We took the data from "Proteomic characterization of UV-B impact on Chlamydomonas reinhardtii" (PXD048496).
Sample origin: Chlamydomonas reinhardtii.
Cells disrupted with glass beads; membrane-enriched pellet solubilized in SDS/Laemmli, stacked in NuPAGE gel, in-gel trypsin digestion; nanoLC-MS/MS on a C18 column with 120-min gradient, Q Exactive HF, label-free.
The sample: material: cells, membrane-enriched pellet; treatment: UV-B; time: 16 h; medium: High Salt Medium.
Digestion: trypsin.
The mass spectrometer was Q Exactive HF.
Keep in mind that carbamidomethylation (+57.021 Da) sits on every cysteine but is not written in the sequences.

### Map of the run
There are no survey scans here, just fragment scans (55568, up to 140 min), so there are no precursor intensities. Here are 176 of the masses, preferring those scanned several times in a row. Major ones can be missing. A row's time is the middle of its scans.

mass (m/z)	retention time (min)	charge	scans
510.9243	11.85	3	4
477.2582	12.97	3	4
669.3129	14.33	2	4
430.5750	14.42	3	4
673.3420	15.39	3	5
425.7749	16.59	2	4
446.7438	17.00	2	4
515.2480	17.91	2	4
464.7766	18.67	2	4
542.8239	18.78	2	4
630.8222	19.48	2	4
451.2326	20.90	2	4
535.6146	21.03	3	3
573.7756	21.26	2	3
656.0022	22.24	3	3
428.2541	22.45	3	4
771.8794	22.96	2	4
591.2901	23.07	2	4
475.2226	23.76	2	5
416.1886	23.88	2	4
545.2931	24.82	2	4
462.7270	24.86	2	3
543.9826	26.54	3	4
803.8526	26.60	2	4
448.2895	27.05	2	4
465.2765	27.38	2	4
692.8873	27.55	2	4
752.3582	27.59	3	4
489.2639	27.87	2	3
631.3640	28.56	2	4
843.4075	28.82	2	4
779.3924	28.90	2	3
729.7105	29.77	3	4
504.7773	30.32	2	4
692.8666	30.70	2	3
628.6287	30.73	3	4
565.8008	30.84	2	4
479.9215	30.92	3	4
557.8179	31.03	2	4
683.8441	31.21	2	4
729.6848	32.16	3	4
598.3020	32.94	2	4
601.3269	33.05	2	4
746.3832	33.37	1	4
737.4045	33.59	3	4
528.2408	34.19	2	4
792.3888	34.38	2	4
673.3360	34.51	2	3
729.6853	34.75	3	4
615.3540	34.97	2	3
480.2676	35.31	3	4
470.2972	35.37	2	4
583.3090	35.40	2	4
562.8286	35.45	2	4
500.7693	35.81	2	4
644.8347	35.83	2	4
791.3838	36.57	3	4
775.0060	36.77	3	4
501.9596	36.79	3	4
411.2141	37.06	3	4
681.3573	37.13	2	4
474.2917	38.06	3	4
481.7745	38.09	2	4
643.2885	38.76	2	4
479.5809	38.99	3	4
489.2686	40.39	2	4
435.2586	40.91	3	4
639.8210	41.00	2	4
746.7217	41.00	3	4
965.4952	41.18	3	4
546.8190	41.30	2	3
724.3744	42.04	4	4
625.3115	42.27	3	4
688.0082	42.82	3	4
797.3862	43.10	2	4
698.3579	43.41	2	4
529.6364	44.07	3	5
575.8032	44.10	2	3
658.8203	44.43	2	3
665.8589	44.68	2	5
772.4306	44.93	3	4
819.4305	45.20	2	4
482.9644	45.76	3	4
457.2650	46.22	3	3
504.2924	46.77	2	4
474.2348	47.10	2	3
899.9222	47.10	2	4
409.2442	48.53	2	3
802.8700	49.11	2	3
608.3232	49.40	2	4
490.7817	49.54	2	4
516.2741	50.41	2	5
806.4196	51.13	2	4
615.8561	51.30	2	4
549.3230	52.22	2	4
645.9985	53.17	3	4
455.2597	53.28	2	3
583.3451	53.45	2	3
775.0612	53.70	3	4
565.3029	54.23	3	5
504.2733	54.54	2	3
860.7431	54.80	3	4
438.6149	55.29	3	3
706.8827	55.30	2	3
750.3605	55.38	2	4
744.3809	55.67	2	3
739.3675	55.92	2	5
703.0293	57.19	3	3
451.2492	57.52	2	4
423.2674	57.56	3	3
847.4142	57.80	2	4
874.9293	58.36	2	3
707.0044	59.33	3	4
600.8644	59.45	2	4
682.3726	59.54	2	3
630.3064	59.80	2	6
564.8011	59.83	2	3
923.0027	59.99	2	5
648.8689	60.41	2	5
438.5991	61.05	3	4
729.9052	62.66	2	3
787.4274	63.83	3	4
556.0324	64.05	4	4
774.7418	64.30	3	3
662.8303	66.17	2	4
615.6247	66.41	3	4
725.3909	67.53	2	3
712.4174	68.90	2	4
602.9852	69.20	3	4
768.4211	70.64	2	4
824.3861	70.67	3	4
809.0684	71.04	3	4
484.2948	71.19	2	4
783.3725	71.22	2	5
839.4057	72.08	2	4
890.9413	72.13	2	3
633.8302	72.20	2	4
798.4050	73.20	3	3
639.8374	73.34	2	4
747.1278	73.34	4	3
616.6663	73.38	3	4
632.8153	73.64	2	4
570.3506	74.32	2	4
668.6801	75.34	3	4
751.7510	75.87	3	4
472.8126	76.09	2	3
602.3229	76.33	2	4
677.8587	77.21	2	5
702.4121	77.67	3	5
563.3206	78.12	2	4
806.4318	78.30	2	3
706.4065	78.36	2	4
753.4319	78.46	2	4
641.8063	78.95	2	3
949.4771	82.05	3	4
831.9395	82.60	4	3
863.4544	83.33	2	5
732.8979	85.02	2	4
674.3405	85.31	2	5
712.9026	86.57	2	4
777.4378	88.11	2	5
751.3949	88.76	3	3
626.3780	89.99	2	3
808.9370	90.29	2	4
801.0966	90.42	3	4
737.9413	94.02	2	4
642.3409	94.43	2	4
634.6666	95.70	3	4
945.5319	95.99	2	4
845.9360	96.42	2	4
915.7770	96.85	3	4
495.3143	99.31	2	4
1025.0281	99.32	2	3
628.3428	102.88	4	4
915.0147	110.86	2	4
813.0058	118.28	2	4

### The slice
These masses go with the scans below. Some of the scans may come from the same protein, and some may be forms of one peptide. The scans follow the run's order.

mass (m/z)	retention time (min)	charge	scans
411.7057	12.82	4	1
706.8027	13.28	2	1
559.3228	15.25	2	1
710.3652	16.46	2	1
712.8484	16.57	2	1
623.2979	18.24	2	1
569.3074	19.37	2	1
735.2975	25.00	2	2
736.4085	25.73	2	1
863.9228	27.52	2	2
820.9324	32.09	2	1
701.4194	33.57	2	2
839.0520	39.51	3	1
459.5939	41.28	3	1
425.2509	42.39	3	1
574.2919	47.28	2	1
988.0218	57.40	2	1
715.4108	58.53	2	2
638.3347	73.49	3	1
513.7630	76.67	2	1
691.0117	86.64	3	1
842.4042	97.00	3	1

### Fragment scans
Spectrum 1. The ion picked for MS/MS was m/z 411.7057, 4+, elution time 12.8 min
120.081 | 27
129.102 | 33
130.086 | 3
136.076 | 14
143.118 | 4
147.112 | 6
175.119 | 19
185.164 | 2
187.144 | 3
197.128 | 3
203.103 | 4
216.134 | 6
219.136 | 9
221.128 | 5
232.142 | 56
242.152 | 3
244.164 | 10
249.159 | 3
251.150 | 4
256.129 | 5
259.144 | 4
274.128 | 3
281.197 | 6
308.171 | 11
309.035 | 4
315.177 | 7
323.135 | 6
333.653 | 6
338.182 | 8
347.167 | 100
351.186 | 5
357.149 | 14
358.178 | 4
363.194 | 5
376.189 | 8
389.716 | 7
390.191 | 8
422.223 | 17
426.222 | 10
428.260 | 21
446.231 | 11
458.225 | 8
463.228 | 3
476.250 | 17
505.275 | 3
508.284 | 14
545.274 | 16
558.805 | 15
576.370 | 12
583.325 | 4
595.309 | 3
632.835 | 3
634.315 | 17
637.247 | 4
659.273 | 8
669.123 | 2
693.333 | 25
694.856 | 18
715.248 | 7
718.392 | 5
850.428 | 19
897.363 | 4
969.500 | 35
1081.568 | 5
Best match: SKFKEETFSNVDGR (90%)
Fragment matches:
175.119  y1
232.142  y2
347.167  y3
446.231  y4
216.134  b2
850.428  b7
120.081  imm(F)

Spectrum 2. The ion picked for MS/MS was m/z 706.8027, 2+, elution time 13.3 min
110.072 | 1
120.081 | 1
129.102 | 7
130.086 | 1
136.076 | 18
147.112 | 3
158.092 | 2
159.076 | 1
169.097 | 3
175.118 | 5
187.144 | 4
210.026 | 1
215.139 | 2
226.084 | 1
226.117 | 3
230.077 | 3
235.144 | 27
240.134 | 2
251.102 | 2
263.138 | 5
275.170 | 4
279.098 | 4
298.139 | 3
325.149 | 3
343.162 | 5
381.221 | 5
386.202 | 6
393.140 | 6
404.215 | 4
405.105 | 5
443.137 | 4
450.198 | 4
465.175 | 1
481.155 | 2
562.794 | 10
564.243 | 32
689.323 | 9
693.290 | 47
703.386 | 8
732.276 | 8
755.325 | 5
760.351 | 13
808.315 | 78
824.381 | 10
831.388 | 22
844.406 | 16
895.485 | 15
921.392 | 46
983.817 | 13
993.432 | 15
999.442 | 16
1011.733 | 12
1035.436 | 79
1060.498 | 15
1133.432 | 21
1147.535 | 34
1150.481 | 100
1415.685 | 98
Best match: VYDNLDECEQK (99%)
Fragment matches:
147.112  y1
275.170  y2
404.215  y3
564.243  y4
693.290  y5
808.315  y6
921.392  y7
1035.436  y8
1150.481  y9
263.138  b2
129.102  y1-H2O
130.086  y1-NH3
386.202  y3-H2O
1133.432  y9-NH3
235.144  a2
230.077  int DN
251.102  int YD-CO
279.098  int YD
343.162  int DNL
393.140  int YDN
405.105  int DEC
136.076  imm(Y)

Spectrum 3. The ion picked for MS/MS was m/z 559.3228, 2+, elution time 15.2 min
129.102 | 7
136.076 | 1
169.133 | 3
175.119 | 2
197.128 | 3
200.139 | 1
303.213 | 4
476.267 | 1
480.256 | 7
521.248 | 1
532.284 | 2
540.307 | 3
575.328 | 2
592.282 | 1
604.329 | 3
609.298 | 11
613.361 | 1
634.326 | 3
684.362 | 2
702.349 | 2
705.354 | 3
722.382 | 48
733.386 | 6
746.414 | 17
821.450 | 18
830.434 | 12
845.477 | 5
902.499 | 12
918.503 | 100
Best match: AKPVIETGFR (99%)
Fragment matches:
175.119  y1
480.256  y4
609.298  y5
722.382  y6
821.450  y7
918.503  y8
200.139  b2
705.354  y6-NH3
169.133  int PV-CO
197.128  int PV

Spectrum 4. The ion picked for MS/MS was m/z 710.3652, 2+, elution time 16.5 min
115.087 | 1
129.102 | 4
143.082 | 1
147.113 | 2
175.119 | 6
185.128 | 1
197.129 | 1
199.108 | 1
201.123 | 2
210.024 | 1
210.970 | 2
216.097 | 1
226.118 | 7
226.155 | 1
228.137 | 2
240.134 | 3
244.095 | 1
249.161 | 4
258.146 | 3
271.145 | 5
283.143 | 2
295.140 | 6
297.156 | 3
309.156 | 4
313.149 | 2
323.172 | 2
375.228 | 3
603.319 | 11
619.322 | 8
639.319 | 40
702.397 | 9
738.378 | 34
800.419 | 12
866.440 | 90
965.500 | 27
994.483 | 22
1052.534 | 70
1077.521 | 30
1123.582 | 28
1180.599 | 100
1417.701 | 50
Best match: AAPGASVQVYETAR (99%)
Fragment matches:
175.119  y1
639.319  y5
738.378  y6
866.440  y7
965.500  y8
1052.534  y9
1123.582  y10
1180.599  y11
143.082  b2
240.134  b3
297.156  b4
115.087  a2
216.097  int GAS
226.118  int APG
228.137  int VQ
258.146  int ASV
313.149  int PGAS

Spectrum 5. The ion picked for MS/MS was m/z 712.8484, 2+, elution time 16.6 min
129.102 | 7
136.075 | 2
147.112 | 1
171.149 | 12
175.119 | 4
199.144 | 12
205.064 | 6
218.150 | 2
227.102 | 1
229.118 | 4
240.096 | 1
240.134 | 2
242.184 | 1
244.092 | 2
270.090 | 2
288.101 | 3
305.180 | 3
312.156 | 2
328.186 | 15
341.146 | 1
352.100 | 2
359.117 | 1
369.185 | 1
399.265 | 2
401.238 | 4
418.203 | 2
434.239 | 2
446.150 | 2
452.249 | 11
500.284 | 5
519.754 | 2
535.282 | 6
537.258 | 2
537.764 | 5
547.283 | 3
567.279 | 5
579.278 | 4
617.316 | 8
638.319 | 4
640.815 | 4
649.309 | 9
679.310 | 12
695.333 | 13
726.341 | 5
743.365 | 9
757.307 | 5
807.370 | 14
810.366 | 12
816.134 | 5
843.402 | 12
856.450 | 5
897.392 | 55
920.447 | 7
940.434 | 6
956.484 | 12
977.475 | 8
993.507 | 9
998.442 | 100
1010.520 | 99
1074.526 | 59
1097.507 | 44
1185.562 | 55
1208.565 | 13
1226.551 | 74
Best match: VVEVTSDQDFSAK (99%)
Fragment matches:
147.112  y1
218.150  y2
305.180  y3
452.249  y4
567.279  y5
695.333  y6
810.366  y7
897.392  y8
998.442  y9
1097.507  y10
1226.551  y11
199.144  b2
328.186  b3
129.102  y1-H2O
434.239  y4-H2O
171.149  a2
229.118  int VE
244.092  int DQ
359.117  int DQD
446.150  int SDQD

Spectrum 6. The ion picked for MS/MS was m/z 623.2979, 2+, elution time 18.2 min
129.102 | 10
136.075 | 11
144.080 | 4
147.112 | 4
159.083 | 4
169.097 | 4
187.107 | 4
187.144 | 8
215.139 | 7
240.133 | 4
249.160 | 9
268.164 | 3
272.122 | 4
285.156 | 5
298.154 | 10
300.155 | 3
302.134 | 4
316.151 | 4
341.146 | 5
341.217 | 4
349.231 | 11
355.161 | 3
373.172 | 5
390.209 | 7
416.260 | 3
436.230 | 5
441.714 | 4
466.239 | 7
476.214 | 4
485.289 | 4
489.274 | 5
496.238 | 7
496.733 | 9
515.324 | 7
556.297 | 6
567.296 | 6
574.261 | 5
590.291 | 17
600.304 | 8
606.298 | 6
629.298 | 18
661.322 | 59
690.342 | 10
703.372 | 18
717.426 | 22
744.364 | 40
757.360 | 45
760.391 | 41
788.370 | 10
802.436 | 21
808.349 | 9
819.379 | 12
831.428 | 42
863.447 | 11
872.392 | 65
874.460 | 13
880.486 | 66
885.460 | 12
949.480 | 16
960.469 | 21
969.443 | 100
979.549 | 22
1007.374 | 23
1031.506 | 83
Best match: LYPDQYYQR (85%) or another sequence or form (15%)
Fragment matches:
466.239  y3
629.298  y4
757.360  y5
872.392  y6
969.443  y7
476.214  y7-H2O++
249.160  a2
341.146  int PDQ
136.075  imm(Y)
Probably mixed in: TLAEAVAAEGSAR [z=2] - b2 215.139, y4 390.209, y6 590.291, y7 661.322, y8 760.391, y9 831.428, y10 960.469, y11 1031.506

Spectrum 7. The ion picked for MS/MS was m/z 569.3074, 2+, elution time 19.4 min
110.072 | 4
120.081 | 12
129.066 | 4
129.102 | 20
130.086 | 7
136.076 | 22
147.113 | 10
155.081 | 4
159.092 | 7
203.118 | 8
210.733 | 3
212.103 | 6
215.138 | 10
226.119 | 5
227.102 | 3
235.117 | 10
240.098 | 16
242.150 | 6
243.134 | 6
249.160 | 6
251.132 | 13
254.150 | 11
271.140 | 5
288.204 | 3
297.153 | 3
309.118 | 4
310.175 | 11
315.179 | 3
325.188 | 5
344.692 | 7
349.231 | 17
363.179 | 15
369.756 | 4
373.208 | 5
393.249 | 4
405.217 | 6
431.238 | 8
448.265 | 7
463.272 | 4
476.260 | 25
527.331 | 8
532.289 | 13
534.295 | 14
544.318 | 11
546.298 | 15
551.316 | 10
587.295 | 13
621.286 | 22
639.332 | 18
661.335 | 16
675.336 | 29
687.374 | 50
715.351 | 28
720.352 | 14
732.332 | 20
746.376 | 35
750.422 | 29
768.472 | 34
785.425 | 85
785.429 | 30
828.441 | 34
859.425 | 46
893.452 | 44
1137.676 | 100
Best match: [-17.0265]-QQIPHQIYK (99%)
Fragment matches:
147.113  y1
310.175  y2
551.316  y4
344.692  y5++
785.429  y6
240.098  b2
587.295  b5
715.351  b6
828.441  b7
129.102  y1-H2O
130.086  y1-NH3
534.295  y4-NH3
212.103  a2
325.188  a3
363.179  int PHQ
476.260  int QIPH
110.072  imm(H)
136.076  imm(Y)

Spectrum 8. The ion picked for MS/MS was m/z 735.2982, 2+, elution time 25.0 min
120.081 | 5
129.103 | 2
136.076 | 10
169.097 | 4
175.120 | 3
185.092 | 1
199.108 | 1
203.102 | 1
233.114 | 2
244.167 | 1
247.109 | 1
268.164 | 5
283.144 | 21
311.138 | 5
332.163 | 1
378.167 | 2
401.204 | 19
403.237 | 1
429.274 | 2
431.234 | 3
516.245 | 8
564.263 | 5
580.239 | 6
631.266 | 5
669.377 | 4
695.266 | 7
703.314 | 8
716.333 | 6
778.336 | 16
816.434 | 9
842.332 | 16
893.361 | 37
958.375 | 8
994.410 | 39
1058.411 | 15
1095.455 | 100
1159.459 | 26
Best match: FYTTDFDEM[+15.9949]ER (99%)
Fragment matches:
175.120  y1
580.239  y4
695.266  y5
842.332  y6
1058.411  y8
1159.459  y9
311.138  b2
516.245  y4-CH4SO
631.266  y5-CH4SO
778.336  y6-CH4SO
893.361  y7-CH4SO
994.410  y8-CH4SO
1095.455  y9-CH4SO
283.144  a2
120.081  imm(F)
136.076  imm(Y)

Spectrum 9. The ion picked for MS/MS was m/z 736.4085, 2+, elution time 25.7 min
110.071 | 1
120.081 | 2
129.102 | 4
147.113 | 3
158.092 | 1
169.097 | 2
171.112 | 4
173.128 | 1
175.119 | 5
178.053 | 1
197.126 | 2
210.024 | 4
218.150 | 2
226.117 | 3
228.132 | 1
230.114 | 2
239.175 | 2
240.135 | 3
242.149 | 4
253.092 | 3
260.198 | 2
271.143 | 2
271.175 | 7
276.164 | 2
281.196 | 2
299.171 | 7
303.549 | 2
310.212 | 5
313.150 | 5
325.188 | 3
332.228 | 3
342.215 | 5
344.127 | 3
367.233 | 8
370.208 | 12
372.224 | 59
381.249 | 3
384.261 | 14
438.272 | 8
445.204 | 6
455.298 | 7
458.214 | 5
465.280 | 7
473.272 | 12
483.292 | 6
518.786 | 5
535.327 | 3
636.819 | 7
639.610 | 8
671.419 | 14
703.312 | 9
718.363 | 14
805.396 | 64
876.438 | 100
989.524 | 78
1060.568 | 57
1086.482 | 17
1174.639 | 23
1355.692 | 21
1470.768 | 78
Best match: LGAGLALASSSATPGAK (99%)
Fragment matches:
147.113  y1
218.150  y2
372.224  y4
473.272  y5
876.438  y10
989.524  y11
1060.568  y12
171.112  b2
242.149  b3
299.171  b4
483.292  b6
129.102  y1-H2O
465.280  b6-H2O
271.175  a4
455.298  a6
226.117  int PGA

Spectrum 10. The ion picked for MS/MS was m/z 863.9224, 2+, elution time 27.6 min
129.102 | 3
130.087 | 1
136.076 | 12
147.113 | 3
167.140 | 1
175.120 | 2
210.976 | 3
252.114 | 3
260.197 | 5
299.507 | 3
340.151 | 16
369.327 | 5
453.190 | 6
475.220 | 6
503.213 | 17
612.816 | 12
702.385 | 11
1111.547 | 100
Best match: [-17.0265]-QVEYISANHNAEQLK (90%)
Fragment matches:
147.113  y1
260.197  y2
702.385  y6
1111.547  y10
612.816  y11++
340.151  b3
503.213  b4
129.102  y1-H2O
130.087  y1-NH3
475.220  a4
136.076  imm(Y)

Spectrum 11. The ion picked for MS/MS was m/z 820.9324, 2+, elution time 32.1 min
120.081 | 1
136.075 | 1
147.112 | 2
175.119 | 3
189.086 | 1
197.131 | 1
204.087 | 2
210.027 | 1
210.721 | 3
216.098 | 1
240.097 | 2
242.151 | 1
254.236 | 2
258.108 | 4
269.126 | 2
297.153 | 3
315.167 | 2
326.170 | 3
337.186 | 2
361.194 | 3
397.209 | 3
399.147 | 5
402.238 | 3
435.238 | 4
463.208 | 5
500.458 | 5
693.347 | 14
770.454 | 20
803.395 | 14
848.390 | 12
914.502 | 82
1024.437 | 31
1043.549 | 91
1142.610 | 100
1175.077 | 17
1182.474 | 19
Best match: AGEAGLVEGSPTAVGLGR (90%)
Fragment matches:
175.119  y1
402.238  y4
770.454  y8
914.502  y10
1043.549  y11
1142.610  y12
258.108  b3
240.097  b3-H2O
242.151  int AGL

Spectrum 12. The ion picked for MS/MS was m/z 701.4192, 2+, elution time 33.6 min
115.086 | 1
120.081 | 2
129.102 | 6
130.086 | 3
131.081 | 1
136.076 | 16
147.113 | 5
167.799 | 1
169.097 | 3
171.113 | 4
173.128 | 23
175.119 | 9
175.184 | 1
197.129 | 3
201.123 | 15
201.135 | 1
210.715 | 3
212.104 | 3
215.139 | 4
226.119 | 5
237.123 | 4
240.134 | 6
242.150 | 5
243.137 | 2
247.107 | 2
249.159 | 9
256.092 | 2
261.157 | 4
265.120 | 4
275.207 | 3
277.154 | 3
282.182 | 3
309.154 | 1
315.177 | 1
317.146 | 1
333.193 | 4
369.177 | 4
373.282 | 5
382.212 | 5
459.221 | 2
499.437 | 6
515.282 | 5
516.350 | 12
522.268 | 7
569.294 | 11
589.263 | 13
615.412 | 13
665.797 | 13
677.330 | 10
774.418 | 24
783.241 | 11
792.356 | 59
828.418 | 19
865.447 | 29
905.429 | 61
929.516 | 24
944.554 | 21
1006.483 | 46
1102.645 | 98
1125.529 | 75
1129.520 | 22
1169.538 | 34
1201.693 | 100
Best match: SIVGTSLEVIQKK (99%)
Fragment matches:
147.113  y1
275.207  y2
516.350  y4
615.412  y5
1102.645  y10
201.123  b2
129.102  y1-H2O
130.086  y1-NH3
282.182  b3-H2O
173.128  a2

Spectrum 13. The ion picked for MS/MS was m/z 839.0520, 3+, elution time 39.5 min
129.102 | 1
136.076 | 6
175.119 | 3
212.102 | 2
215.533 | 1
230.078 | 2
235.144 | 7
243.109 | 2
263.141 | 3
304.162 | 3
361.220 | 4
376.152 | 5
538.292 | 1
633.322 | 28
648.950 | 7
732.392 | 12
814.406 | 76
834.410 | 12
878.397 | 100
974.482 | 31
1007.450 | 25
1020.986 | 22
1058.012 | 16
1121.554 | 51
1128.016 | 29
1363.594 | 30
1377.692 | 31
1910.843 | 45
Compared with scan 2, this peptide measures about 1102.54 Da heavier. Recurring here: that scan's b2. Moved by the same mass: that scan's y2 to 1377.692 (y11 here), y6 to 1910.843 (y15 here).
Best match: VYDNLDECEQKFNQVSLEER (90%)
Fragment matches:
175.119  y1
304.162  y2
633.322  y5
732.392  y6
974.482  y8
1121.554  y9
1377.692  y11
1910.843  y15
263.141  b2
235.144  a2
136.076  imm(Y)

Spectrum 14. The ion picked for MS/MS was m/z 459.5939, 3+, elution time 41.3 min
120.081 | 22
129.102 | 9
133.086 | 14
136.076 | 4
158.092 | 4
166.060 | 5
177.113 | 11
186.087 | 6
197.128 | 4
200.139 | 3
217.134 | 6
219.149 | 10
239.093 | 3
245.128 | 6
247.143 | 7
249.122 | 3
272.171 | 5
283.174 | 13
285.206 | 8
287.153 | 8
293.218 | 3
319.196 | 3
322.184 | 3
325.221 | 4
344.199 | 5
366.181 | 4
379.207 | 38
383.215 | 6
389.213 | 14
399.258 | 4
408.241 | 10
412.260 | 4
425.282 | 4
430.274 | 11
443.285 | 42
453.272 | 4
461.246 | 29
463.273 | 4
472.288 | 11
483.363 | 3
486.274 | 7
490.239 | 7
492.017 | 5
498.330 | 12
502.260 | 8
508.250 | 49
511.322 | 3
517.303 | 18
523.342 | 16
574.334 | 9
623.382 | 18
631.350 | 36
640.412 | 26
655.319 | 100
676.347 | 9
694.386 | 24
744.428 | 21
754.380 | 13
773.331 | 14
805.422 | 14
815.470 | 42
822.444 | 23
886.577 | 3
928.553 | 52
Best match: ANLKPVVFEGFR (99%)
Fragment matches:
322.184  y2
379.207  y3
508.250  y4
655.319  y5
754.380  y6
186.087  b2
623.382  b6
490.239  y4-H2O
158.092  a2
325.221  int KPV
120.081  imm(F)

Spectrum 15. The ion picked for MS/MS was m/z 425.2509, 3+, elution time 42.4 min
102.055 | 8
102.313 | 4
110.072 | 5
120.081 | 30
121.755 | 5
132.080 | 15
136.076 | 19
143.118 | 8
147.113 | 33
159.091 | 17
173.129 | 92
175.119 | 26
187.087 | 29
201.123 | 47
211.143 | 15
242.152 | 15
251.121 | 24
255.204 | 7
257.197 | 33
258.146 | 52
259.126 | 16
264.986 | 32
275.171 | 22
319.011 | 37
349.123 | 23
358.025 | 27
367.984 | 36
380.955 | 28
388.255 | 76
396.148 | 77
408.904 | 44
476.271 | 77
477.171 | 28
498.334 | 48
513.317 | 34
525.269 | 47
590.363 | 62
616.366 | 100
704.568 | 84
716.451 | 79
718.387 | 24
Relative to scan 12, this peptide measures about 128.09 Da lighter. Shared peaks include that scan's b2 and y1. Shifted by that mass: that scan's y4 to 388.255 (y3 here).
Best match: SIVGTSLEVIQK (90%)
Fragment matches:
147.113  y1
275.171  y2
388.255  y3
616.366  y5
201.123  b2
258.146  y2-NH3
173.129  a2
102.055  imm(E)

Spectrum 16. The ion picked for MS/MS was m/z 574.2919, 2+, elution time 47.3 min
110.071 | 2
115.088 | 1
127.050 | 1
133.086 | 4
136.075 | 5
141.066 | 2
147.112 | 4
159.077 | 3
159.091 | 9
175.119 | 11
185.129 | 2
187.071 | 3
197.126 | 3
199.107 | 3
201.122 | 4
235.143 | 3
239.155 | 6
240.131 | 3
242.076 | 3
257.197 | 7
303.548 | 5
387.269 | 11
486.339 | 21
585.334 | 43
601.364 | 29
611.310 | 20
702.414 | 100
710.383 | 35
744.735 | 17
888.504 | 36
Best match: GSDWTDVVLR (99%)
Fragment matches:
175.119  y1
387.269  y3
486.339  y4
601.364  y5
702.414  y6
888.504  y7
127.050  b2-H2O
242.076  b3-H2O
159.091  imm(W)

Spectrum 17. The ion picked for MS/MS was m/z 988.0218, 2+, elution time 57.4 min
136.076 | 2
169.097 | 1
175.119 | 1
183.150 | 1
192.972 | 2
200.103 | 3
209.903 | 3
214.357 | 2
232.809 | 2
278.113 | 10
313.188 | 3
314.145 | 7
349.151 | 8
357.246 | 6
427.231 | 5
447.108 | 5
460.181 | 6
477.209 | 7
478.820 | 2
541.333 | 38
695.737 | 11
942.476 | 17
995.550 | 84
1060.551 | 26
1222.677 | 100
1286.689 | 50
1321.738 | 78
Best match: YNAQLVNIGSM[+15.9949]NLPSPIK (90%)
Fragment matches:
357.246  y3
541.333  y5
1286.689  y12
278.113  b2
349.151  b3
477.209  b4
1060.551  b10
995.550  y10-CH4SO
1222.677  y12-CH4SO
1321.738  y13-CH4SO
460.181  b4-NH3
313.188  int AQL
314.145  int NAQ
427.231  int NAQL
136.076  imm(Y)

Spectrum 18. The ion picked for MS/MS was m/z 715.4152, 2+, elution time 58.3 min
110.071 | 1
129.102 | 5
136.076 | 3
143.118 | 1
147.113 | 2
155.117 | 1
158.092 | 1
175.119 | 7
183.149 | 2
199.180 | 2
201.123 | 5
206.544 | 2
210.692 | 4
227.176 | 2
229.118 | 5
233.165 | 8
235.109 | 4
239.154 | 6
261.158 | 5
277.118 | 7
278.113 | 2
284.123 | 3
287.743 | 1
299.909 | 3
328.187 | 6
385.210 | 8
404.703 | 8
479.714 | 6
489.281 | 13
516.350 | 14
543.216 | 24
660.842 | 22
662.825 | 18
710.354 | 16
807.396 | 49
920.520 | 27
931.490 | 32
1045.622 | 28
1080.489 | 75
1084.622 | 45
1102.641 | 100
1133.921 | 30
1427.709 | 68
Best match: [+27.9949]-SIVGTSLEVIQKK (40%) or another sequence or form (60%)
Fragment matches:
147.113  y1
516.350  y4
1045.622  y9
1102.641  y10
229.118  b2
328.187  b3
385.210  b4
129.102  y1-H2O
201.123  a2

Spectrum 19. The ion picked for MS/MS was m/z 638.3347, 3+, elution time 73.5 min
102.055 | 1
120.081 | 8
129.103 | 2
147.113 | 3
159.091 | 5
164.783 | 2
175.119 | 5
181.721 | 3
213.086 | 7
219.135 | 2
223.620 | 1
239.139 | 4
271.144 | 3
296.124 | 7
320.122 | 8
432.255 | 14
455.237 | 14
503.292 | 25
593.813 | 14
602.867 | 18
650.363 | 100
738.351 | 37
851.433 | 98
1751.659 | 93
Best match: FAVHPDALPDTVFASIGR (90%)
Fragment matches:
175.119  y1
432.255  y4
503.292  y5
650.363  y6
455.237  b4
738.351  b7
851.433  b8
213.086  int PD
120.081  imm(F)

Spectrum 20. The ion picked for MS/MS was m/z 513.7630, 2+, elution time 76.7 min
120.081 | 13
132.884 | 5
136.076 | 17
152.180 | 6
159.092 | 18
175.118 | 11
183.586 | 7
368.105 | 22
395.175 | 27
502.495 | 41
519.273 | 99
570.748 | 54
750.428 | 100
Best match: [-17.0265]-QPWLACLR (90%)
Fragment matches:
175.118  y1
519.273  y4
395.175  b3
159.092  imm(W)

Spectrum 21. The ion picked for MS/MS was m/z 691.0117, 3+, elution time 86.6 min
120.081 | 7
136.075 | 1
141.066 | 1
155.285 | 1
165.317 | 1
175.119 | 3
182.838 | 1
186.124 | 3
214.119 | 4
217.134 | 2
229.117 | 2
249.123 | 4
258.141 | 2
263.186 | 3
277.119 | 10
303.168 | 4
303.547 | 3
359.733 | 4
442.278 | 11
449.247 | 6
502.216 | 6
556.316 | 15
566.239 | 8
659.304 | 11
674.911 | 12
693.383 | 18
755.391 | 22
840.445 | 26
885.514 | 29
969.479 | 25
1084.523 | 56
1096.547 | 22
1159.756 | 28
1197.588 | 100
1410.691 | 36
Best match: ADFEVVNVLDEFHNPGLR (99%)
Fragment matches:
175.119  y1
442.278  y4
556.316  y5
693.383  y6
840.445  y7
969.479  y8
1084.523  y9
1197.588  y10
1410.691  y12
755.391  y13++
186.124  int VN-CO
214.119  int VN
229.117  int EV
249.123  int FE-CO
277.119  int FE
120.081  imm(F)

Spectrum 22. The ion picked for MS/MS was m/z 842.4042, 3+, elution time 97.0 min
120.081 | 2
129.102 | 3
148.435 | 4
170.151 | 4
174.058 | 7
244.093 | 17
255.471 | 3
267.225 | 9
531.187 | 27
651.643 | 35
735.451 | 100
Best match: [+42.0106]-MDQNVFALLGDDENADPHVLAAK (60%) or another sequence or form (40%)
Fragment matches:
735.451  y7
174.058  b1
531.187  b4
129.102  y1-H2O
244.093  int DQ
120.081  imm(F)

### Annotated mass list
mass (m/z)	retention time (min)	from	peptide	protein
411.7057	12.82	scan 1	SKFKEETFSNVDGR	Uncharacterized protein (A0A2K3E4Y0)
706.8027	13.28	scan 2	VYDNLDECEQK	Uncharacterized protein (A0A2K3E4Y0)
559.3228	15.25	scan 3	AKPVIETGFR	Hyaluronan/mRNA-binding protein domain-containing protein (A8J087)
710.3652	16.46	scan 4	AAPGASVQVYETAR	FAD-binding domain-containing protein (A0A2K3E1Z1)
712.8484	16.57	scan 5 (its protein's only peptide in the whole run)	VVEVTSDQDFSAK	TRXo (rests on one peptide)
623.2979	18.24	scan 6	LYPDQYYQR	Ribosomal RNA-processing protein 43 (A0A2K3DAH0)
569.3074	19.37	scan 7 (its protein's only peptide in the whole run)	[-17.0265]-QQIPHQIYK	Mitochondrial import inner membrane translocase subunit Tim21 (A0A2K3DF96) (rests on one peptide)
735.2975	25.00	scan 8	FYTTDFDEM[+15.9949]ER	CTH1
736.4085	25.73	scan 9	LGAGLALASSSATPGAK	Uncharacterized protein (A8J525)
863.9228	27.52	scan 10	[-17.0265]-QVEYISANHNAEQLK	PH domain-containing protein (A0A2K3CT15)
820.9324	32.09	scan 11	AGEAGLVEGSPTAVGLGR	Ribosomal RNA-processing protein 43 (A0A2K3DAH0)
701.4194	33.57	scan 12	SIVGTSLEVIQKK	Large ribosomal subunit protein eL24-related N-terminal domain-containing protein (A0A2K3DE61)
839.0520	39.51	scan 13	VYDNLDECEQKFNQVSLEER	Uncharacterized protein (A0A2K3E4Y0)
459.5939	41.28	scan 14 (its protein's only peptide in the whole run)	ANLKPVVFEGFR	Thioredoxin reductase (A0A2K3E888) (rests on one peptide)
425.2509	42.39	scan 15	SIVGTSLEVIQK	Large ribosomal subunit protein eL24-related N-terminal domain-containing protein (A0A2K3DE61)
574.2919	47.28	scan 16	GSDWTDVVLR	Uncharacterized protein (A0A2K3CUL8)
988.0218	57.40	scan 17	YNAQLVNIGSM[+15.9949]NLPSPIK	CTH1
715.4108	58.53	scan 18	[+27.9949]-SIVGTSLEVIQKK (only a guess)	Large ribosomal subunit protein eL24-related N-terminal domain-containing protein (A0A2K3DE61), if the peptide is right
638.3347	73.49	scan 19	FAVHPDALPDTVFASIGR	Uncharacterized protein (A0A2K3DEA0)
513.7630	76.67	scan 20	[-17.0265]-QPWLACLR	PH domain-containing protein (A0A2K3CT15)
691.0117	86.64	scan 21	ADFEVVNVLDEFHNPGLR	Uncharacterized protein (A8HN52)
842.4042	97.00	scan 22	[+42.0106]-MDQNVFALLGDDENADPHVLAAK (uncertain)	Hyaluronan/mRNA-binding protein domain-containing protein (A8J087), if the peptide is right

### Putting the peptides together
- Scans 1, 2 and 13: 3 peptides of Uncharacterized protein (CHLRE_01g004450v5, A0A2K3E4Y0). These scans cover residues 148-181 of its 270 residues.
- Scans 6 and 11: 2 peptides of Ribosomal RNA-processing protein 43 (CHLRE_10g440900v5, A0A2K3DAH0). These scans cover residues 25-33 and 240-257 of its 339 residues.
- Scans 8 and 17: 2 peptides of Magnesium-protoporphyrin IX monomethyl ester [oxidative] cyclase 2, chloroplastic (CTH1, Q9AR22). These scans cover residues 68-78 and 350-367 of its 407 residues.
- Scans 10 and 20: 2 peptides of PH domain-containing protein (CHLRE_16g653700v5, A0A2K3CT15). These scans cover residues 350-357 and 723-737 of its 1218 residues.
- Scans 12 and 15: 2 peptides of Large ribosomal subunit protein eL24-related N-terminal domain-containing protein (CHLRE_09g391097v5, A0A2K3DE61). These scans cover residues 108-120 of its 173 residues. Scan 18 may belong here too.